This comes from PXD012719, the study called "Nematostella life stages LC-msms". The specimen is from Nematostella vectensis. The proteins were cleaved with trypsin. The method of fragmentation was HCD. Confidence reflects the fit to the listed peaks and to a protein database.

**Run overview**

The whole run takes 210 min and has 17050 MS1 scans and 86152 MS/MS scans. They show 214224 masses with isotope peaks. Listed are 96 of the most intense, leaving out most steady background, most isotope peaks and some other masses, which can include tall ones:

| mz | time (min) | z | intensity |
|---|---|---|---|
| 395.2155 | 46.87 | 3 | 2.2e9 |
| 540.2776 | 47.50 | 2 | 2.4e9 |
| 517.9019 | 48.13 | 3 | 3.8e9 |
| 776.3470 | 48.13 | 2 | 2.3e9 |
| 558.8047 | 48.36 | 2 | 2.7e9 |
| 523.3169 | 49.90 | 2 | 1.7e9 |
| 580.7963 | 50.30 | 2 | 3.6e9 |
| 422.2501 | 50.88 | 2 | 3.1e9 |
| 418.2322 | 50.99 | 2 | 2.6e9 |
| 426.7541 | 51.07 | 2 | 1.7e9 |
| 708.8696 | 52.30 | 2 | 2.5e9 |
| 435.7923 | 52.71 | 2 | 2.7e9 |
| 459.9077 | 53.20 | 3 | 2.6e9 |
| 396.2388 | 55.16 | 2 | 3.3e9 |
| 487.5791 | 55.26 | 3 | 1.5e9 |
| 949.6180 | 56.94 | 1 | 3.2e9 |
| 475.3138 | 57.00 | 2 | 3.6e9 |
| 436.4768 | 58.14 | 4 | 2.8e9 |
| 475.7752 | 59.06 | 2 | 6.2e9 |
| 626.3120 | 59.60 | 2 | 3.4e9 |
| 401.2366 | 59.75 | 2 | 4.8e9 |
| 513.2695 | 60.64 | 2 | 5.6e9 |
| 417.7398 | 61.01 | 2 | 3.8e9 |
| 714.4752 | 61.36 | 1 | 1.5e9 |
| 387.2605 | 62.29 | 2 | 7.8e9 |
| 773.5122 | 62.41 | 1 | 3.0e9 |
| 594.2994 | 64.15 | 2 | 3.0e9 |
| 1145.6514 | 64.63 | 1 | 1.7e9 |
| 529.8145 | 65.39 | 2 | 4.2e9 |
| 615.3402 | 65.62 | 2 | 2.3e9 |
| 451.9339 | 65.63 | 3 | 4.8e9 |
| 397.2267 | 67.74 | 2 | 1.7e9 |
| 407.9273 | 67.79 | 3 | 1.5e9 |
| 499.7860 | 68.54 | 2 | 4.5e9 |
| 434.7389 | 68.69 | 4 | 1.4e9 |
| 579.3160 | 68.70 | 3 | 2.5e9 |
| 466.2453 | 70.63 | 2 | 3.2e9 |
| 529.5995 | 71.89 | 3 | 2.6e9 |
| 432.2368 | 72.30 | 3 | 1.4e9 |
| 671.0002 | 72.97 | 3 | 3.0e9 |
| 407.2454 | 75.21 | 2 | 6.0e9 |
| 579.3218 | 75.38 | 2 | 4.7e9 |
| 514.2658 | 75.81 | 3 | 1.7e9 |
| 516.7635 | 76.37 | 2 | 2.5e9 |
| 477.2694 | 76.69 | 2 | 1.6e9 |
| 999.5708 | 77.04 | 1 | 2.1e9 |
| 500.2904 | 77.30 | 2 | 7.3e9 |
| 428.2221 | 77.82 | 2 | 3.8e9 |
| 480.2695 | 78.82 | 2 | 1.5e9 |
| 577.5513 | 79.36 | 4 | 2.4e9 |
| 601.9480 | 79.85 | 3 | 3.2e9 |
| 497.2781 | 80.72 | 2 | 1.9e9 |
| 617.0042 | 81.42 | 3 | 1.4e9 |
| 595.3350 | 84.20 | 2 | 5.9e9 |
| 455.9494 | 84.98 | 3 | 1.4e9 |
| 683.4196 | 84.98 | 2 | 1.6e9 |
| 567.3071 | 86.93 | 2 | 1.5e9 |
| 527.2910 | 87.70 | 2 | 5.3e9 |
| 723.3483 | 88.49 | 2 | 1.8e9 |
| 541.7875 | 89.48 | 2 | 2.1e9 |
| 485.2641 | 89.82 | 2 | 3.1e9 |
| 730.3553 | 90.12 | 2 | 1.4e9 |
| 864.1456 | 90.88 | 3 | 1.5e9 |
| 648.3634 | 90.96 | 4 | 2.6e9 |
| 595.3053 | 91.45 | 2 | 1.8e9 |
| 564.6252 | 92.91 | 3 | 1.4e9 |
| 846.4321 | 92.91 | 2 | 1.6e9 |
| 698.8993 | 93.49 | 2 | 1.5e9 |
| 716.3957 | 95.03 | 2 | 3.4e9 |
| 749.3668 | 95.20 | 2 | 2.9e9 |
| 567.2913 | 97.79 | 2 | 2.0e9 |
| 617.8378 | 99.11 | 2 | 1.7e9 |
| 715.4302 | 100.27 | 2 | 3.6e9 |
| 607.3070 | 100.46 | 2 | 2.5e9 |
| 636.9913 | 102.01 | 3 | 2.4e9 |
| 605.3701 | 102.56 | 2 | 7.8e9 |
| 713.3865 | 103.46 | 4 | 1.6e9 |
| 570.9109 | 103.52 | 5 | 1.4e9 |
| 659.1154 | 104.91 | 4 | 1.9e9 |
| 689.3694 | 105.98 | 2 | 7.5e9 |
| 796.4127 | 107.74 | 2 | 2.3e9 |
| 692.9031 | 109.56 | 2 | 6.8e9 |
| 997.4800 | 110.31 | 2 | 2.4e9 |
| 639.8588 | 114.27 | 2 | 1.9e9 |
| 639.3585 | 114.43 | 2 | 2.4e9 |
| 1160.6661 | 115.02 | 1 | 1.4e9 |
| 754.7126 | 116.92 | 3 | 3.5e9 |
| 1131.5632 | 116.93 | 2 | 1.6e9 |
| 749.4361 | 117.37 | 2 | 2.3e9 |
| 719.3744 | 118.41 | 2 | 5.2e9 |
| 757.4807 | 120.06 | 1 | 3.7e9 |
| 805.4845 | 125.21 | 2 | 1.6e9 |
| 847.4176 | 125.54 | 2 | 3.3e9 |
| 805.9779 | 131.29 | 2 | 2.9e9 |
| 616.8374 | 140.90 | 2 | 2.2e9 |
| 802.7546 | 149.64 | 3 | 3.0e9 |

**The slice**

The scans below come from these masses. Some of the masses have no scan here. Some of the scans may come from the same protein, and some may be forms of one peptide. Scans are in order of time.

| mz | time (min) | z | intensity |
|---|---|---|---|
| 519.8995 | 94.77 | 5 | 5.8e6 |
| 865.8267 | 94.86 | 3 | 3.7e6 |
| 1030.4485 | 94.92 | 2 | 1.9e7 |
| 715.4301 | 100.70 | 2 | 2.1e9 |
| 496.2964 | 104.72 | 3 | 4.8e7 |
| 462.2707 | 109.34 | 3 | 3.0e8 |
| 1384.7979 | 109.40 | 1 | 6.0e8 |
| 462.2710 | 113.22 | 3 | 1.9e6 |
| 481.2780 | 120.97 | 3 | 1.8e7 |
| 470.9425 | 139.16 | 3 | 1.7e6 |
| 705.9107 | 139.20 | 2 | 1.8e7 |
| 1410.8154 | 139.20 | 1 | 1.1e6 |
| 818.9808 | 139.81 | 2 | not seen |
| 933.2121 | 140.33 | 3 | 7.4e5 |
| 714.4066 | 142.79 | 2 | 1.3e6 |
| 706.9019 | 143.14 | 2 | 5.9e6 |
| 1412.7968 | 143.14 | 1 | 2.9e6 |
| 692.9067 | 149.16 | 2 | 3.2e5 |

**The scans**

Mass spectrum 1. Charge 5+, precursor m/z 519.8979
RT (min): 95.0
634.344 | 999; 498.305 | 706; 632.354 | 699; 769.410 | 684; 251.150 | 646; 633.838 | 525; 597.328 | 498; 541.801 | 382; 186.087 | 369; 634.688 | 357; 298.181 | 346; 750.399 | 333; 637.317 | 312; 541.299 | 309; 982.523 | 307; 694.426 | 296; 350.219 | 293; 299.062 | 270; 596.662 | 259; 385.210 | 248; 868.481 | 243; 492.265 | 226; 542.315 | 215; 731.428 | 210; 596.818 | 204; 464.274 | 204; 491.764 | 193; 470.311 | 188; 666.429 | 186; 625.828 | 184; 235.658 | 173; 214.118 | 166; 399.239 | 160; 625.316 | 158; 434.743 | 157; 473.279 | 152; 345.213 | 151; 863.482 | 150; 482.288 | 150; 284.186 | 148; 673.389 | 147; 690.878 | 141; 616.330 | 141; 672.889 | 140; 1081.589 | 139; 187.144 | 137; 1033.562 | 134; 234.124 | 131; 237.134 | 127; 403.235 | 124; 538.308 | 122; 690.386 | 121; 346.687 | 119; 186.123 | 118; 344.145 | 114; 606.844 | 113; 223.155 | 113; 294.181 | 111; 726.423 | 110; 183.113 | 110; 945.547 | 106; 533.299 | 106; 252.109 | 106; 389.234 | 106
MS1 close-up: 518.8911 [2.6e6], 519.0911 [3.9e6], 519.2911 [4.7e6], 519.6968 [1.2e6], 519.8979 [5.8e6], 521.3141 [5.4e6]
Best hit: LREVPVLSTLFRSEVHVVSTPTK at M+1 90%
Protein: Vitellogenin (NEMVEDRAFT_v1g205229, A7S177)
Matched peaks: [(634.344, "y17+++"), (498.305, "b4"), (632.354, "y6"), (298.181, "b5++"), (694.426, "b6"), (596.662, "y16+++"), (385.210, "internal VSTP"), (868.481, "y8"), (731.428, "y7"), (470.311, "a4"), (666.429, "a6"), (399.239, "b3"), (434.743, "y8++"), (345.213, "y3"), (533.299, "y5")]

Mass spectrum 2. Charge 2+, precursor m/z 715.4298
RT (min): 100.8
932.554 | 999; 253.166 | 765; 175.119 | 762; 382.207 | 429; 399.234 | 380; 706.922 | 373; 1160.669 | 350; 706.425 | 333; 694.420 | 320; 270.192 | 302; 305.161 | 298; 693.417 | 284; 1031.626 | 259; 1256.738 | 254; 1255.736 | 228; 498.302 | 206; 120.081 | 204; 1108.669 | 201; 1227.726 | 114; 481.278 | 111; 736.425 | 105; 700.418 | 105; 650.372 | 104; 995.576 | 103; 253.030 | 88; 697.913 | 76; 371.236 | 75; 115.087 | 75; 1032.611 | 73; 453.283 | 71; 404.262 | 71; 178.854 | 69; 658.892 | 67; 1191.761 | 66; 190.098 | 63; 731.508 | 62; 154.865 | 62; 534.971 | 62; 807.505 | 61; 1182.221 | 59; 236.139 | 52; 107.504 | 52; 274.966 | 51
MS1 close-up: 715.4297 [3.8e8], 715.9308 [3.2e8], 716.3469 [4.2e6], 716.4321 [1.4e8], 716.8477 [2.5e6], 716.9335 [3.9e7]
Best hit: LREVPVLSTLFR 99%
Protein: Vitellogenin (NEMVEDRAFT_v1g205229, A7S177)
Matched peaks: [(932.554, "y8"), (253.166, "b2-NH3"), (175.119, "y1"), (382.207, "b3-NH3"), (399.234, "b3"), (706.922, "precursor-NH3++"), (1160.669, "y10"), (706.425, "precursor-H2O++"), (694.420, "b6"), (270.192, "b2"), (305.161, "y2-NH3"), (1031.626, "y9"), (1256.738, "b11 isotope"), (1255.736, "b11"), (498.302, "b4"), (120.081, "F immonium"), (1108.669, "b10"), (481.278, "b4-NH3"), (736.425, "y6"), (650.372, "y11-NH3++"), (995.576, "b9"), (371.236, "a3"), (404.262, "b7++"), (658.892, "y11++"), (807.505, "b7")]

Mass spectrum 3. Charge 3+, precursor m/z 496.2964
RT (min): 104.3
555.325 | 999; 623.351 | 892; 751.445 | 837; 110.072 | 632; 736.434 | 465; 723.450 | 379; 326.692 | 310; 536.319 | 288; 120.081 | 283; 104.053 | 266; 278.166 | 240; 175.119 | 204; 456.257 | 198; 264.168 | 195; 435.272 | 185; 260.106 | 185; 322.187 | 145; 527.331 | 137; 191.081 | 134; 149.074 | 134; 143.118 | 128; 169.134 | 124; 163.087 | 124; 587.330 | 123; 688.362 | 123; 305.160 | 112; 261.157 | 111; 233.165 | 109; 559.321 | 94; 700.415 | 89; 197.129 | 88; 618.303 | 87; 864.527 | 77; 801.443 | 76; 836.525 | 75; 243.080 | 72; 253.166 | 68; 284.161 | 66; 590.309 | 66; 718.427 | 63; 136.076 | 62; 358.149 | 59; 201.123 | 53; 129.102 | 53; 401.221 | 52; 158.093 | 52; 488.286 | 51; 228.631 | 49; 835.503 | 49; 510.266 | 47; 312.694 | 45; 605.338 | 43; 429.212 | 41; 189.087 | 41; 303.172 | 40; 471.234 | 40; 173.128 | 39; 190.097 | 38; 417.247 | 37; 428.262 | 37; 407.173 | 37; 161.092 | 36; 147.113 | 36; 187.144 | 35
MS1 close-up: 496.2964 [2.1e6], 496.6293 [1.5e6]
Best hit: LRE(+57.02)VPVLSTLFR 40%; else (+57.02)-LREVPVLSTLFR 30%; else other 30%
Protein: Vitellogenin (NEMVEDRAFT_v1g205229, A7S177), if the peptide is right
Matched peaks for the leading candidate: [(555.325, "b4"), (623.351, "y5"), (751.445, "b6"), (736.434, "y6"), (723.450, "a6"), (326.692, "b5++"), (536.319, "y4"), (120.081, "F immonium"), (278.166, "b4++"), (175.119, "y1"), (456.257, "b3"), (435.272, "y3"), (322.187, "y2"), (527.331, "a4"), (169.134, "internal VP-CO"), (305.160, "y2-NH3"), (261.157, "internal LF"), (233.165, "internal LF-CO"), (197.129, "internal VP"), (864.527, "b7"), (253.166, "b2-NH3"), (718.427, "y6-H2O"), (201.123, "internal LS"), (158.093, "y1-NH3"), (228.631, "b3++"), (835.503, "y7"), (605.338, "y5-H2O"), (189.087, "internal ST"), (303.172, "y5-H2O++"), (173.128, "internal LS-CO"), (428.262, "a3"), (161.092, "internal ST-CO")]

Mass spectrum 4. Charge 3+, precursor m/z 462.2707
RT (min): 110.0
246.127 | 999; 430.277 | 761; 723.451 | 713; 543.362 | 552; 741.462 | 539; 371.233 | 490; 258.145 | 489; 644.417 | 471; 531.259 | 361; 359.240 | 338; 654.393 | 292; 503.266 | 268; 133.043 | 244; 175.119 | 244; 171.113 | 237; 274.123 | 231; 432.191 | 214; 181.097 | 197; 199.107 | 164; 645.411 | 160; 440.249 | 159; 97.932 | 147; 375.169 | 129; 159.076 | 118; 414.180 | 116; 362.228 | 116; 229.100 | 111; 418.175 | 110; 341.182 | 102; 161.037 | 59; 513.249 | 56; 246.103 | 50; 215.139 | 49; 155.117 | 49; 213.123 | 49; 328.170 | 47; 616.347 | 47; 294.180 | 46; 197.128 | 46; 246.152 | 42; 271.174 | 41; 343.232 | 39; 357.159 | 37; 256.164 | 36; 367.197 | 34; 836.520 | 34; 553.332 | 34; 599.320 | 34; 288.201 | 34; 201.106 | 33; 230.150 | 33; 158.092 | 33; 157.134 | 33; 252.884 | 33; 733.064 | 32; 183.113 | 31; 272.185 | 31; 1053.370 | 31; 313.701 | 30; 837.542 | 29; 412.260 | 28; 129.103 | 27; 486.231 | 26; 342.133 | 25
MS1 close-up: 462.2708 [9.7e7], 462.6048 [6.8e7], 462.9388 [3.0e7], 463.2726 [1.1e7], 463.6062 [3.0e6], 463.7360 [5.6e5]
Best hit: C(+57.02)ITGVLPTLAALR 99%
Protein: Vitellogenin (NEMVEDRAFT_v1g205229, A7S177)
Matched peaks: [(246.127, "a2"), (430.277, "y4"), (723.451, "y7-H2O"), (543.362, "y5"), (741.462, "y7"), (371.233, "y7++"), (258.145, "internal TGV"), (531.259, "b5"), (359.240, "y3"), (503.266, "a5"), (133.043, "a1"), (175.119, "y1"), (171.113, "internal PT-CO"), (274.123, "b2"), (432.191, "b4"), (181.097, "internal PT-H2O"), (199.107, "internal PT"), (375.169, "b3"), (159.076, "internal TG"), (414.180, "b4-H2O"), (362.228, "y7-H2O++"), (513.249, "b5-H2O"), (215.139, "internal IT"), (197.128, "internal IT-H2O"), (271.174, "y2-NH3"), (357.159, "b3-H2O"), (256.164, "internal LAA"), (288.201, "y2"), (158.092, "y1-NH3"), (272.185, "y5++"), (313.701, "y6-H2O++")]

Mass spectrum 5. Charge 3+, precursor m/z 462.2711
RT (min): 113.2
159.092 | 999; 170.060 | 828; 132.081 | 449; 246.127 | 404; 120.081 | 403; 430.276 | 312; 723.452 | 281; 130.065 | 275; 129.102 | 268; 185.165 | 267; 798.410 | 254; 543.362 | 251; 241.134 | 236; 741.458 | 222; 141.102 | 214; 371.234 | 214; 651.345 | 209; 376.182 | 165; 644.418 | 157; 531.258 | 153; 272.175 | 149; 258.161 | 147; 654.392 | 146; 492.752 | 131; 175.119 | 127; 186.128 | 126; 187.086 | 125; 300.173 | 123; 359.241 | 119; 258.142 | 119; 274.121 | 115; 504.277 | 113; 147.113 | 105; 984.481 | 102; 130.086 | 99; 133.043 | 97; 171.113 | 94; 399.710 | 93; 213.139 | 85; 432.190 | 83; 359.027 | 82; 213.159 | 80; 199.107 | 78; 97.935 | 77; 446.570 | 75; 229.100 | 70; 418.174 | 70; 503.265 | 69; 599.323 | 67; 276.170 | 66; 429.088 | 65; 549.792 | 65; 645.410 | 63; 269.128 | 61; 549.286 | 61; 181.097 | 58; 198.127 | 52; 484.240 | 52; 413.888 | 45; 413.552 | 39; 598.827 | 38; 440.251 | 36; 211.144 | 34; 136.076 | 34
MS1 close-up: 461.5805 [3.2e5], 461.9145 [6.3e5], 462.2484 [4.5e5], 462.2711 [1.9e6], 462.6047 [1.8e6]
The same precursor as scan 4, but 3 min later. Shared peaks include that scan's b4, b5, y1, y3, y4, y5, y7 and y7++.
Best hit: C(+57.02)ITGVLPTLAALR 99%
Protein: Vitellogenin (NEMVEDRAFT_v1g205229, A7S177)
Matched peaks: [(246.127, "a2"), (430.276, "y4"), (723.452, "y7-H2O"), (543.362, "y5"), (741.458, "y7"), (371.234, "y7++"), (644.418, "y6"), (531.258, "b5"), (175.119, "y1"), (359.241, "y3"), (274.121, "b2"), (133.043, "a1"), (432.190, "b4"), (503.265, "a5")]

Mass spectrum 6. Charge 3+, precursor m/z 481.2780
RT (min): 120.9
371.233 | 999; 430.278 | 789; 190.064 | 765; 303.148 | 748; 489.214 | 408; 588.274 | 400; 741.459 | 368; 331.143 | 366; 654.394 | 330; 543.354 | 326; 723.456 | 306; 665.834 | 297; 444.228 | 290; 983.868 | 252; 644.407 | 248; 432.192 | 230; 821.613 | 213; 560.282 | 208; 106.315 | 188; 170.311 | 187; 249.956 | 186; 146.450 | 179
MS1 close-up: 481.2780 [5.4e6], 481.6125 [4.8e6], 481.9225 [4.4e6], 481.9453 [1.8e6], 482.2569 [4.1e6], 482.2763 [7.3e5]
Compared with scan 5, the neutral mass is about 57.02 Da heavier. Recurring here: that scan's y4, y5, y6, y7 and y7++. Moved by the same mass: that scan's b2 to 331.143, b4 to 489.214, b5 to 588.274.
Best hit: (+57.02)-C(+57.02)ITGVLPTLAALR 75%; else other 25%
Protein: Vitellogenin (NEMVEDRAFT_v1g205229, A7S177), if the peptide is right
Matched peaks: [(371.233, "y7++"), (430.278, "y4"), (190.064, "a1"), (303.148, "a2"), (489.214, "b4"), (588.274, "b5"), (741.459, "y7"), (331.143, "b2"), (543.354, "y5"), (723.456, "y7-H2O"), (644.407, "y6"), (432.192, "b3"), (560.282, "a5")]

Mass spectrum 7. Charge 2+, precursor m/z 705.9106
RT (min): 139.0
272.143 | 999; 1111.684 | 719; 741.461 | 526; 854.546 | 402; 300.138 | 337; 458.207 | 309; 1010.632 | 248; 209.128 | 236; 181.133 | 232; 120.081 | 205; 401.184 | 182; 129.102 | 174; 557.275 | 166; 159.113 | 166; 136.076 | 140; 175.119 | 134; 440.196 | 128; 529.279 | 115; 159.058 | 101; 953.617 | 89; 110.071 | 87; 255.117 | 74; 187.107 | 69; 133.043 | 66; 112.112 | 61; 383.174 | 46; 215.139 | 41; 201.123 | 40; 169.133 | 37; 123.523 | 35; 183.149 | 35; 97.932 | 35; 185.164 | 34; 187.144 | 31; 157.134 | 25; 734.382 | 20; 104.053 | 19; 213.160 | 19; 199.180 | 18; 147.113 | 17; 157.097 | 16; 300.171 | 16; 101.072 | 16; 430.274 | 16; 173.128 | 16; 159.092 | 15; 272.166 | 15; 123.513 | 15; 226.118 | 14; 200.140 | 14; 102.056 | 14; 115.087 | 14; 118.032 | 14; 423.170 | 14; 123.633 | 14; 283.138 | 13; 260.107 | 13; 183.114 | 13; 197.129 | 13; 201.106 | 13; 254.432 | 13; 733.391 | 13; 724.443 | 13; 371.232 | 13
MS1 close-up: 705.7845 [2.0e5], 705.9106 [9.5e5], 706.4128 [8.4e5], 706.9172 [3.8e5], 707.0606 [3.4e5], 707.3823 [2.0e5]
Relative to scan 5, this peptide measures about 26.02 Da heavier. The peaks in common include scan 5's y1, y4, y7 and y7++. Moved by the same mass: scan 5's b2 to 300.138, b4 to 458.207, b5 to 557.275.
Best hit: (+26.02)-C(+57.02)ITGVLPTLAALR 90%
Protein: Vitellogenin (NEMVEDRAFT_v1g205229, A7S177)
Matched peaks: [(272.143, "a2"), (1111.684, "y11"), (741.461, "y7"), (854.546, "y8"), (300.138, "b2"), (458.207, "b4"), (1010.632, "y10"), (401.184, "b3"), (129.102, "internal GV-CO"), (557.275, "b5"), (175.119, "y1"), (440.196, "b4-H2O"), (529.279, "a5"), (159.058, "a1"), (953.617, "y9"), (133.043, "C(cam) immonium"), (383.174, "b3-H2O"), (215.139, "internal IT"), (185.164, "internal VL-CO"), (187.144, "internal IT-CO"), (213.160, "internal VL"), (157.097, "internal GV"), (430.274, "y4"), (197.129, "internal IT-H2O"), (724.443, "y7-NH3"), (371.232, "y7++")]

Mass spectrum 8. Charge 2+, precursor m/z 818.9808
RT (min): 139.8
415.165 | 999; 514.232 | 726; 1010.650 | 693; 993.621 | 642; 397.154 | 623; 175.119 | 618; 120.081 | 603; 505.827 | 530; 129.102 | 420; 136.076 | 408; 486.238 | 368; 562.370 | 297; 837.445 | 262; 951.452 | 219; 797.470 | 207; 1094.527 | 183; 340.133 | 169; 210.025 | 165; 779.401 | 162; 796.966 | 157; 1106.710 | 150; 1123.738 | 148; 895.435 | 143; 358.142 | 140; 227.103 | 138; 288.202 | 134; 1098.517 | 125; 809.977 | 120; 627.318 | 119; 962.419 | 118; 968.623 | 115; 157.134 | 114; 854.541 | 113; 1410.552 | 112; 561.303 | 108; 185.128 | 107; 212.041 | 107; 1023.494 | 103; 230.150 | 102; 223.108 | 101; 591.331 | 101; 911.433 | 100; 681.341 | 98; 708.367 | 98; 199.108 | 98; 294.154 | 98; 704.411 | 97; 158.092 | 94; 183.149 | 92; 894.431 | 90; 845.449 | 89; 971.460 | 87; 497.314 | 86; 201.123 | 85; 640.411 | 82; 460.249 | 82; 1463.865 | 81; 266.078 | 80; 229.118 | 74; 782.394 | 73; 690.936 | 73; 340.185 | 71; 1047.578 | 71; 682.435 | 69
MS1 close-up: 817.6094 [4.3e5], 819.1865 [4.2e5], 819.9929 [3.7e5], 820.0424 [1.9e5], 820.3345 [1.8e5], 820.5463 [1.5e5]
Against scan 4, this peptide measures about 252.16 Da heavier. The peaks in common include scan 4's y1 and y2. Shifted by that mass: scan 4's b3 to 627.318 (b6 here).
Best hit: C(+39.99)ITGVLPTLAALRLR 75%; else other 25%
Protein: Vitellogenin (NEMVEDRAFT_v1g205229, A7S177), if the peptide is right
Matched peaks: [(415.165, "b4"), (514.232, "b5"), (1010.650, "y9"), (993.621, "y9-NH3"), (397.154, "b4-H2O"), (175.119, "y1"), (505.827, "y9++"), (486.238, "a5"), (562.370, "y10++"), (340.133, "b3-H2O"), (1106.710, "y10-NH3"), (1123.738, "y10"), (358.142, "b3"), (288.202, "y2"), (809.977, "precursor-H2O++"), (627.318, "b6"), (157.134, "internal LA-CO"), (185.128, "internal LA"), (199.108, "internal PT"), (158.092, "y1-NH3"), (497.314, "y9-NH3++"), (640.411, "y12++"), (690.936, "y13++"), (682.435, "y6-NH3")]

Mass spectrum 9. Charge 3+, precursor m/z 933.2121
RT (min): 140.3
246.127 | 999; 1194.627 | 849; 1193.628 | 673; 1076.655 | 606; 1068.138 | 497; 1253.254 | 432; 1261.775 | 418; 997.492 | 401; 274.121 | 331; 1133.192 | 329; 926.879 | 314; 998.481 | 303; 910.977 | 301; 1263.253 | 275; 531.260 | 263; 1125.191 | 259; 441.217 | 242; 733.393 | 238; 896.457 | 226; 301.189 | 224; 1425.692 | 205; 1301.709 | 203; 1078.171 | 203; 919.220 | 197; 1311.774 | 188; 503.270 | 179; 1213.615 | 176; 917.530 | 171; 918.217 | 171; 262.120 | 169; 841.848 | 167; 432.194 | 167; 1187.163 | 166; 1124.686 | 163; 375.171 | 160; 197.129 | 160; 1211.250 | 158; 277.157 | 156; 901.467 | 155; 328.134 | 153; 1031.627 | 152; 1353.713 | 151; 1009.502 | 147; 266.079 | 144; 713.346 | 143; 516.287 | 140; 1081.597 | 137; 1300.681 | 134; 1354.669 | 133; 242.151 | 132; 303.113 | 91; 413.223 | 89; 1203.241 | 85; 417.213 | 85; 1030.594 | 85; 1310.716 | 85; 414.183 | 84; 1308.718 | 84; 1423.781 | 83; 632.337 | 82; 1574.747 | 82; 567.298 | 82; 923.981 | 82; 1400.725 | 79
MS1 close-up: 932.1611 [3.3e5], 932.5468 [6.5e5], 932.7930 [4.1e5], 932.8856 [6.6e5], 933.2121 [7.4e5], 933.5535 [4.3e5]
Best hit: C(+57.02)ITGVLPTLAALRLREVPVLSTLFR at M+2 85%; else other 15%
Protein: Vitellogenin (NEMVEDRAFT_v1g205229, A7S177)
Matched peaks: [(246.127, "a2"), (1076.655, "y19++"), (1068.138, "y19-NH3++"), (1253.254, "y23-NH3++"), (1261.775, "y23++"), (274.121, "b2"), (1133.192, "y20++"), (926.879, "precursor-NH3+++"), (531.260, "b5"), (1125.191, "y20-NH3++ isotope"), (432.194, "b4"), (1124.686, "y20-NH3++"), (375.171, "b3"), (1211.250, "y22++"), (1031.627, "y9"), (1030.594, "b19++"), (414.183, "b4-H2O")]

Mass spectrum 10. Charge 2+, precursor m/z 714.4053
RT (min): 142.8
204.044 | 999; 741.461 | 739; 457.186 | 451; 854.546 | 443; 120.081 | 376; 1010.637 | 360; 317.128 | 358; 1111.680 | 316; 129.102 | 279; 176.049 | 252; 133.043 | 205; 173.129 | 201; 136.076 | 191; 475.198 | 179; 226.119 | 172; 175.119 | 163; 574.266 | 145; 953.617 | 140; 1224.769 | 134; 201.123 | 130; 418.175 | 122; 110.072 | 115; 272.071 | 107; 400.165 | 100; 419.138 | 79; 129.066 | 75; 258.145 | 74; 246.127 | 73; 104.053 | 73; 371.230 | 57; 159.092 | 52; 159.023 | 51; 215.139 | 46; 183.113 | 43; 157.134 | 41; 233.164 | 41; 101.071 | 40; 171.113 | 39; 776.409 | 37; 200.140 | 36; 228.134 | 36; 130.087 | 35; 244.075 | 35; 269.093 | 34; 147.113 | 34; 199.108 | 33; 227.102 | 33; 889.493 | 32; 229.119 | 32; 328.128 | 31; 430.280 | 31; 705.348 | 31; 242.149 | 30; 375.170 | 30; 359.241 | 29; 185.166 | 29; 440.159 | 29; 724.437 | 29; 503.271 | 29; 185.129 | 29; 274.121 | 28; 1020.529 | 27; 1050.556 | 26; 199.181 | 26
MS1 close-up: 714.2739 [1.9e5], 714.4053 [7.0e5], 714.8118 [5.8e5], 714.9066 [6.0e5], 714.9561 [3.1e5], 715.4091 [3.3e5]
Against scan 5, the neutral mass is about 43.00 Da heavier. The peaks in common include that scan's y1, y3, y4 and y7. Shifted by that mass: scan 5's b2 to 317.128, b4 to 475.198, b5 to 574.266.
Best hit: (+43.01)-C(+57.02)ITGVLPTLAALR 90%
Protein: Vitellogenin (NEMVEDRAFT_v1g205229, A7S177)
Matched peaks: [(204.044, "b1"), (741.461, "y7"), (457.186, "b4-H2O"), (854.546, "y8"), (1010.637, "y10"), (317.128, "b2"), (1111.680, "y11"), (176.049, "a1"), (133.043, "C(cam) immonium"), (475.198, "b4"), (175.119, "y1"), (574.266, "b5"), (953.617, "y9"), (1224.769, "y12"), (418.175, "b3"), (400.165, "b3-H2O"), (258.145, "internal TGV"), (371.230, "internal ITGV"), (215.139, "internal IT"), (157.134, "internal LA-CO"), (171.113, "internal PT-CO"), (199.108, "internal PT"), (430.280, "y4"), (359.241, "y3"), (724.437, "y7-NH3"), (185.129, "internal LA")]

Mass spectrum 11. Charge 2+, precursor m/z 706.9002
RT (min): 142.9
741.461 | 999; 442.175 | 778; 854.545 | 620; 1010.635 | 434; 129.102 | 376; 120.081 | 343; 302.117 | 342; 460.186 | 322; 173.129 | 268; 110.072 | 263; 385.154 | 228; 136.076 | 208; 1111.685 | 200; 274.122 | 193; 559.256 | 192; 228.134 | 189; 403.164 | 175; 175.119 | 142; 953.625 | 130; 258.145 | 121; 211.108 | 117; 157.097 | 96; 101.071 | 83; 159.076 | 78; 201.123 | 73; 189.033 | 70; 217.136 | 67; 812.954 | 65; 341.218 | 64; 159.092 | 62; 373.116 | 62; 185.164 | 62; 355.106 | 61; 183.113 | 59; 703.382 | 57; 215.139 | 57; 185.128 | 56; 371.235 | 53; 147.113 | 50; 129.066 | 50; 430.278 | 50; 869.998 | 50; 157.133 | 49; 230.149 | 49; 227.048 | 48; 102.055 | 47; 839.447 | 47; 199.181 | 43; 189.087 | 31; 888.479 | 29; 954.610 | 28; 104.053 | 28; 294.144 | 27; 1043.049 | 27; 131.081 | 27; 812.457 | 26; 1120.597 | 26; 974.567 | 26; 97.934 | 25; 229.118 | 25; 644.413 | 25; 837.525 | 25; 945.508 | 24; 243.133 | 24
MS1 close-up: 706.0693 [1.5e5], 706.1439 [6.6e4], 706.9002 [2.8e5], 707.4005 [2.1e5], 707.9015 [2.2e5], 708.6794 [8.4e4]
Against scan 5, the neutral mass is about 27.99 Da heavier. Shared peaks include that scan's y1, y4, y6, y7 and y7++. Moved by the same mass: scan 5's b2 to 302.117, b4 to 460.186, b5 to 559.256.
Best hit: (+27.99)-C(+57.02)ITGVLPTLAALR 90%
Protein: Vitellogenin (NEMVEDRAFT_v1g205229, A7S177)
Matched peaks: [(741.461, "y7"), (442.175, "b4-H2O"), (854.545, "y8"), (1010.635, "y10"), (129.102, "internal GV-CO"), (302.117, "b2"), (460.186, "b4"), (385.154, "b3-H2O"), (1111.685, "y11"), (274.122, "a2"), (559.256, "b5"), (403.164, "b3"), (175.119, "y1"), (258.145, "internal TGV"), (157.097, "internal GV"), (159.076, "internal TG"), (189.033, "b1"), (215.139, "internal IT"), (185.128, "internal LA"), (371.235, "y7++"), (430.278, "y4"), (157.133, "internal LA-CO"), (131.081, "internal TG-CO"), (644.413, "y6"), (837.525, "y8-NH3")]

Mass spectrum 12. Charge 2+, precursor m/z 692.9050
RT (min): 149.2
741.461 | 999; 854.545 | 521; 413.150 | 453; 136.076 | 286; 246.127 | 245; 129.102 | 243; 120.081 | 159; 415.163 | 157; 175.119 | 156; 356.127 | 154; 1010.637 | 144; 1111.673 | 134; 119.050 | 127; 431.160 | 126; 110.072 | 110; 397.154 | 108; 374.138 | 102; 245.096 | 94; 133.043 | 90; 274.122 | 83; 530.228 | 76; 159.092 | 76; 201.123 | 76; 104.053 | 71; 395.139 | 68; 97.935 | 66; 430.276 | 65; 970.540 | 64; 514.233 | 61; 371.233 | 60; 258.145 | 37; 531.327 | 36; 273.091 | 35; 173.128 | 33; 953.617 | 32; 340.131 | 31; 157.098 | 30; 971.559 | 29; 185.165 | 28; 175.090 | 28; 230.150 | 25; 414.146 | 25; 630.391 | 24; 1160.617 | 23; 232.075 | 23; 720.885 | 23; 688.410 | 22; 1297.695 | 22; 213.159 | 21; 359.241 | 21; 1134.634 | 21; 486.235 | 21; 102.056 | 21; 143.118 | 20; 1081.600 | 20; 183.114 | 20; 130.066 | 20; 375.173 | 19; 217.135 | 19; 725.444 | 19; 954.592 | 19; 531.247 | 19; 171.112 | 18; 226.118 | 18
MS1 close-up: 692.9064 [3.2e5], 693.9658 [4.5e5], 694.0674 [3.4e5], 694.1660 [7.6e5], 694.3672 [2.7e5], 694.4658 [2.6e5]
The same neutral mass as scan 5, in a different charge state, but 36 min later. The peaks in common include scan 5's b2, y1, y3, y4, y7 and y7++.
Best hit: C(+57.02)ITGVLPTLAALR 99%
Protein: Vitellogenin (NEMVEDRAFT_v1g205229, A7S177)
Matched peaks: [(741.461, "y7"), (854.545, "y8"), (246.127, "a2"), (129.102, "internal GV-CO"), (175.119, "y1"), (1010.637, "y10"), (1111.673, "y11"), (133.043, "a1"), (274.122, "b2"), (430.276, "y4"), (371.233, "y7++"), (258.145, "internal TGV"), (953.617, "y9"), (157.098, "internal GV"), (185.165, "internal VL-CO"), (213.159, "internal VL"), (359.241, "y3"), (375.173, "b3")]

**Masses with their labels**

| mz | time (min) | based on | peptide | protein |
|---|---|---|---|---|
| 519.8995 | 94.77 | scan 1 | LREVPVLSTLFRSEVHVVSTPTK at M+1 | Vitellogenin (A7S177) |
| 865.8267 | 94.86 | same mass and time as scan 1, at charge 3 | LREVPVLSTLFRSEVHVVSTPTK at M+1 | Vitellogenin (A7S177) |
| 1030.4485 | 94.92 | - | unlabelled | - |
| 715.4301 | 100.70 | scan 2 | LREVPVLSTLFR | Vitellogenin (A7S177) |
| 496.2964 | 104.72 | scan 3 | LRE(+57.02)VPVLSTLFR (only a guess) | Vitellogenin (A7S177), if the peptide is right |
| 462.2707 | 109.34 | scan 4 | C(+57.02)ITGVLPTLAALR | Vitellogenin (A7S177) |
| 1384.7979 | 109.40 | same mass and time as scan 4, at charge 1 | C(+57.02)ITGVLPTLAALR | Vitellogenin (A7S177) |
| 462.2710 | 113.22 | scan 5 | C(+57.02)ITGVLPTLAALR | Vitellogenin (A7S177) |
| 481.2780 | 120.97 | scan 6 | (+57.02)-C(+57.02)ITGVLPTLAALR (uncertain) | Vitellogenin (A7S177), if the peptide is right |
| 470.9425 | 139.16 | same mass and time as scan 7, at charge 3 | (+26.02)-C(+57.02)ITGVLPTLAALR | Vitellogenin (A7S177) |
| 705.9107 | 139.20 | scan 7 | (+26.02)-C(+57.02)ITGVLPTLAALR | Vitellogenin (A7S177) |
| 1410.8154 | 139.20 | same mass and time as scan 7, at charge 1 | (+26.02)-C(+57.02)ITGVLPTLAALR | Vitellogenin (A7S177) |
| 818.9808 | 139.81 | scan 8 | C(+39.99)ITGVLPTLAALRLR (uncertain) | Vitellogenin (A7S177), if the peptide is right |
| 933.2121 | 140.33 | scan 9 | C(+57.02)ITGVLPTLAALRLREVPVLSTLFR at M+2 | Vitellogenin (A7S177) |
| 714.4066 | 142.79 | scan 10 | (+43.01)-C(+57.02)ITGVLPTLAALR | Vitellogenin (A7S177) |
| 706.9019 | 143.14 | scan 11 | (+27.99)-C(+57.02)ITGVLPTLAALR | Vitellogenin (A7S177) |
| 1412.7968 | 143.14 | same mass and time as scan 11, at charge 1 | (+27.99)-C(+57.02)ITGVLPTLAALR | Vitellogenin (A7S177) |
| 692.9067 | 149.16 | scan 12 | C(+57.02)ITGVLPTLAALR | Vitellogenin (A7S177) |

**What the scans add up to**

- Scans 1, 2, 4, 5, 7, 9, 10, 11 and 12: 4 peptides of Vitellogenin (NEMVEDRAFT_v1g205229, A7S177). These scans cover residues 1079-1114 of its 1488 residues. Scans 3, 6 and 8 may belong here too.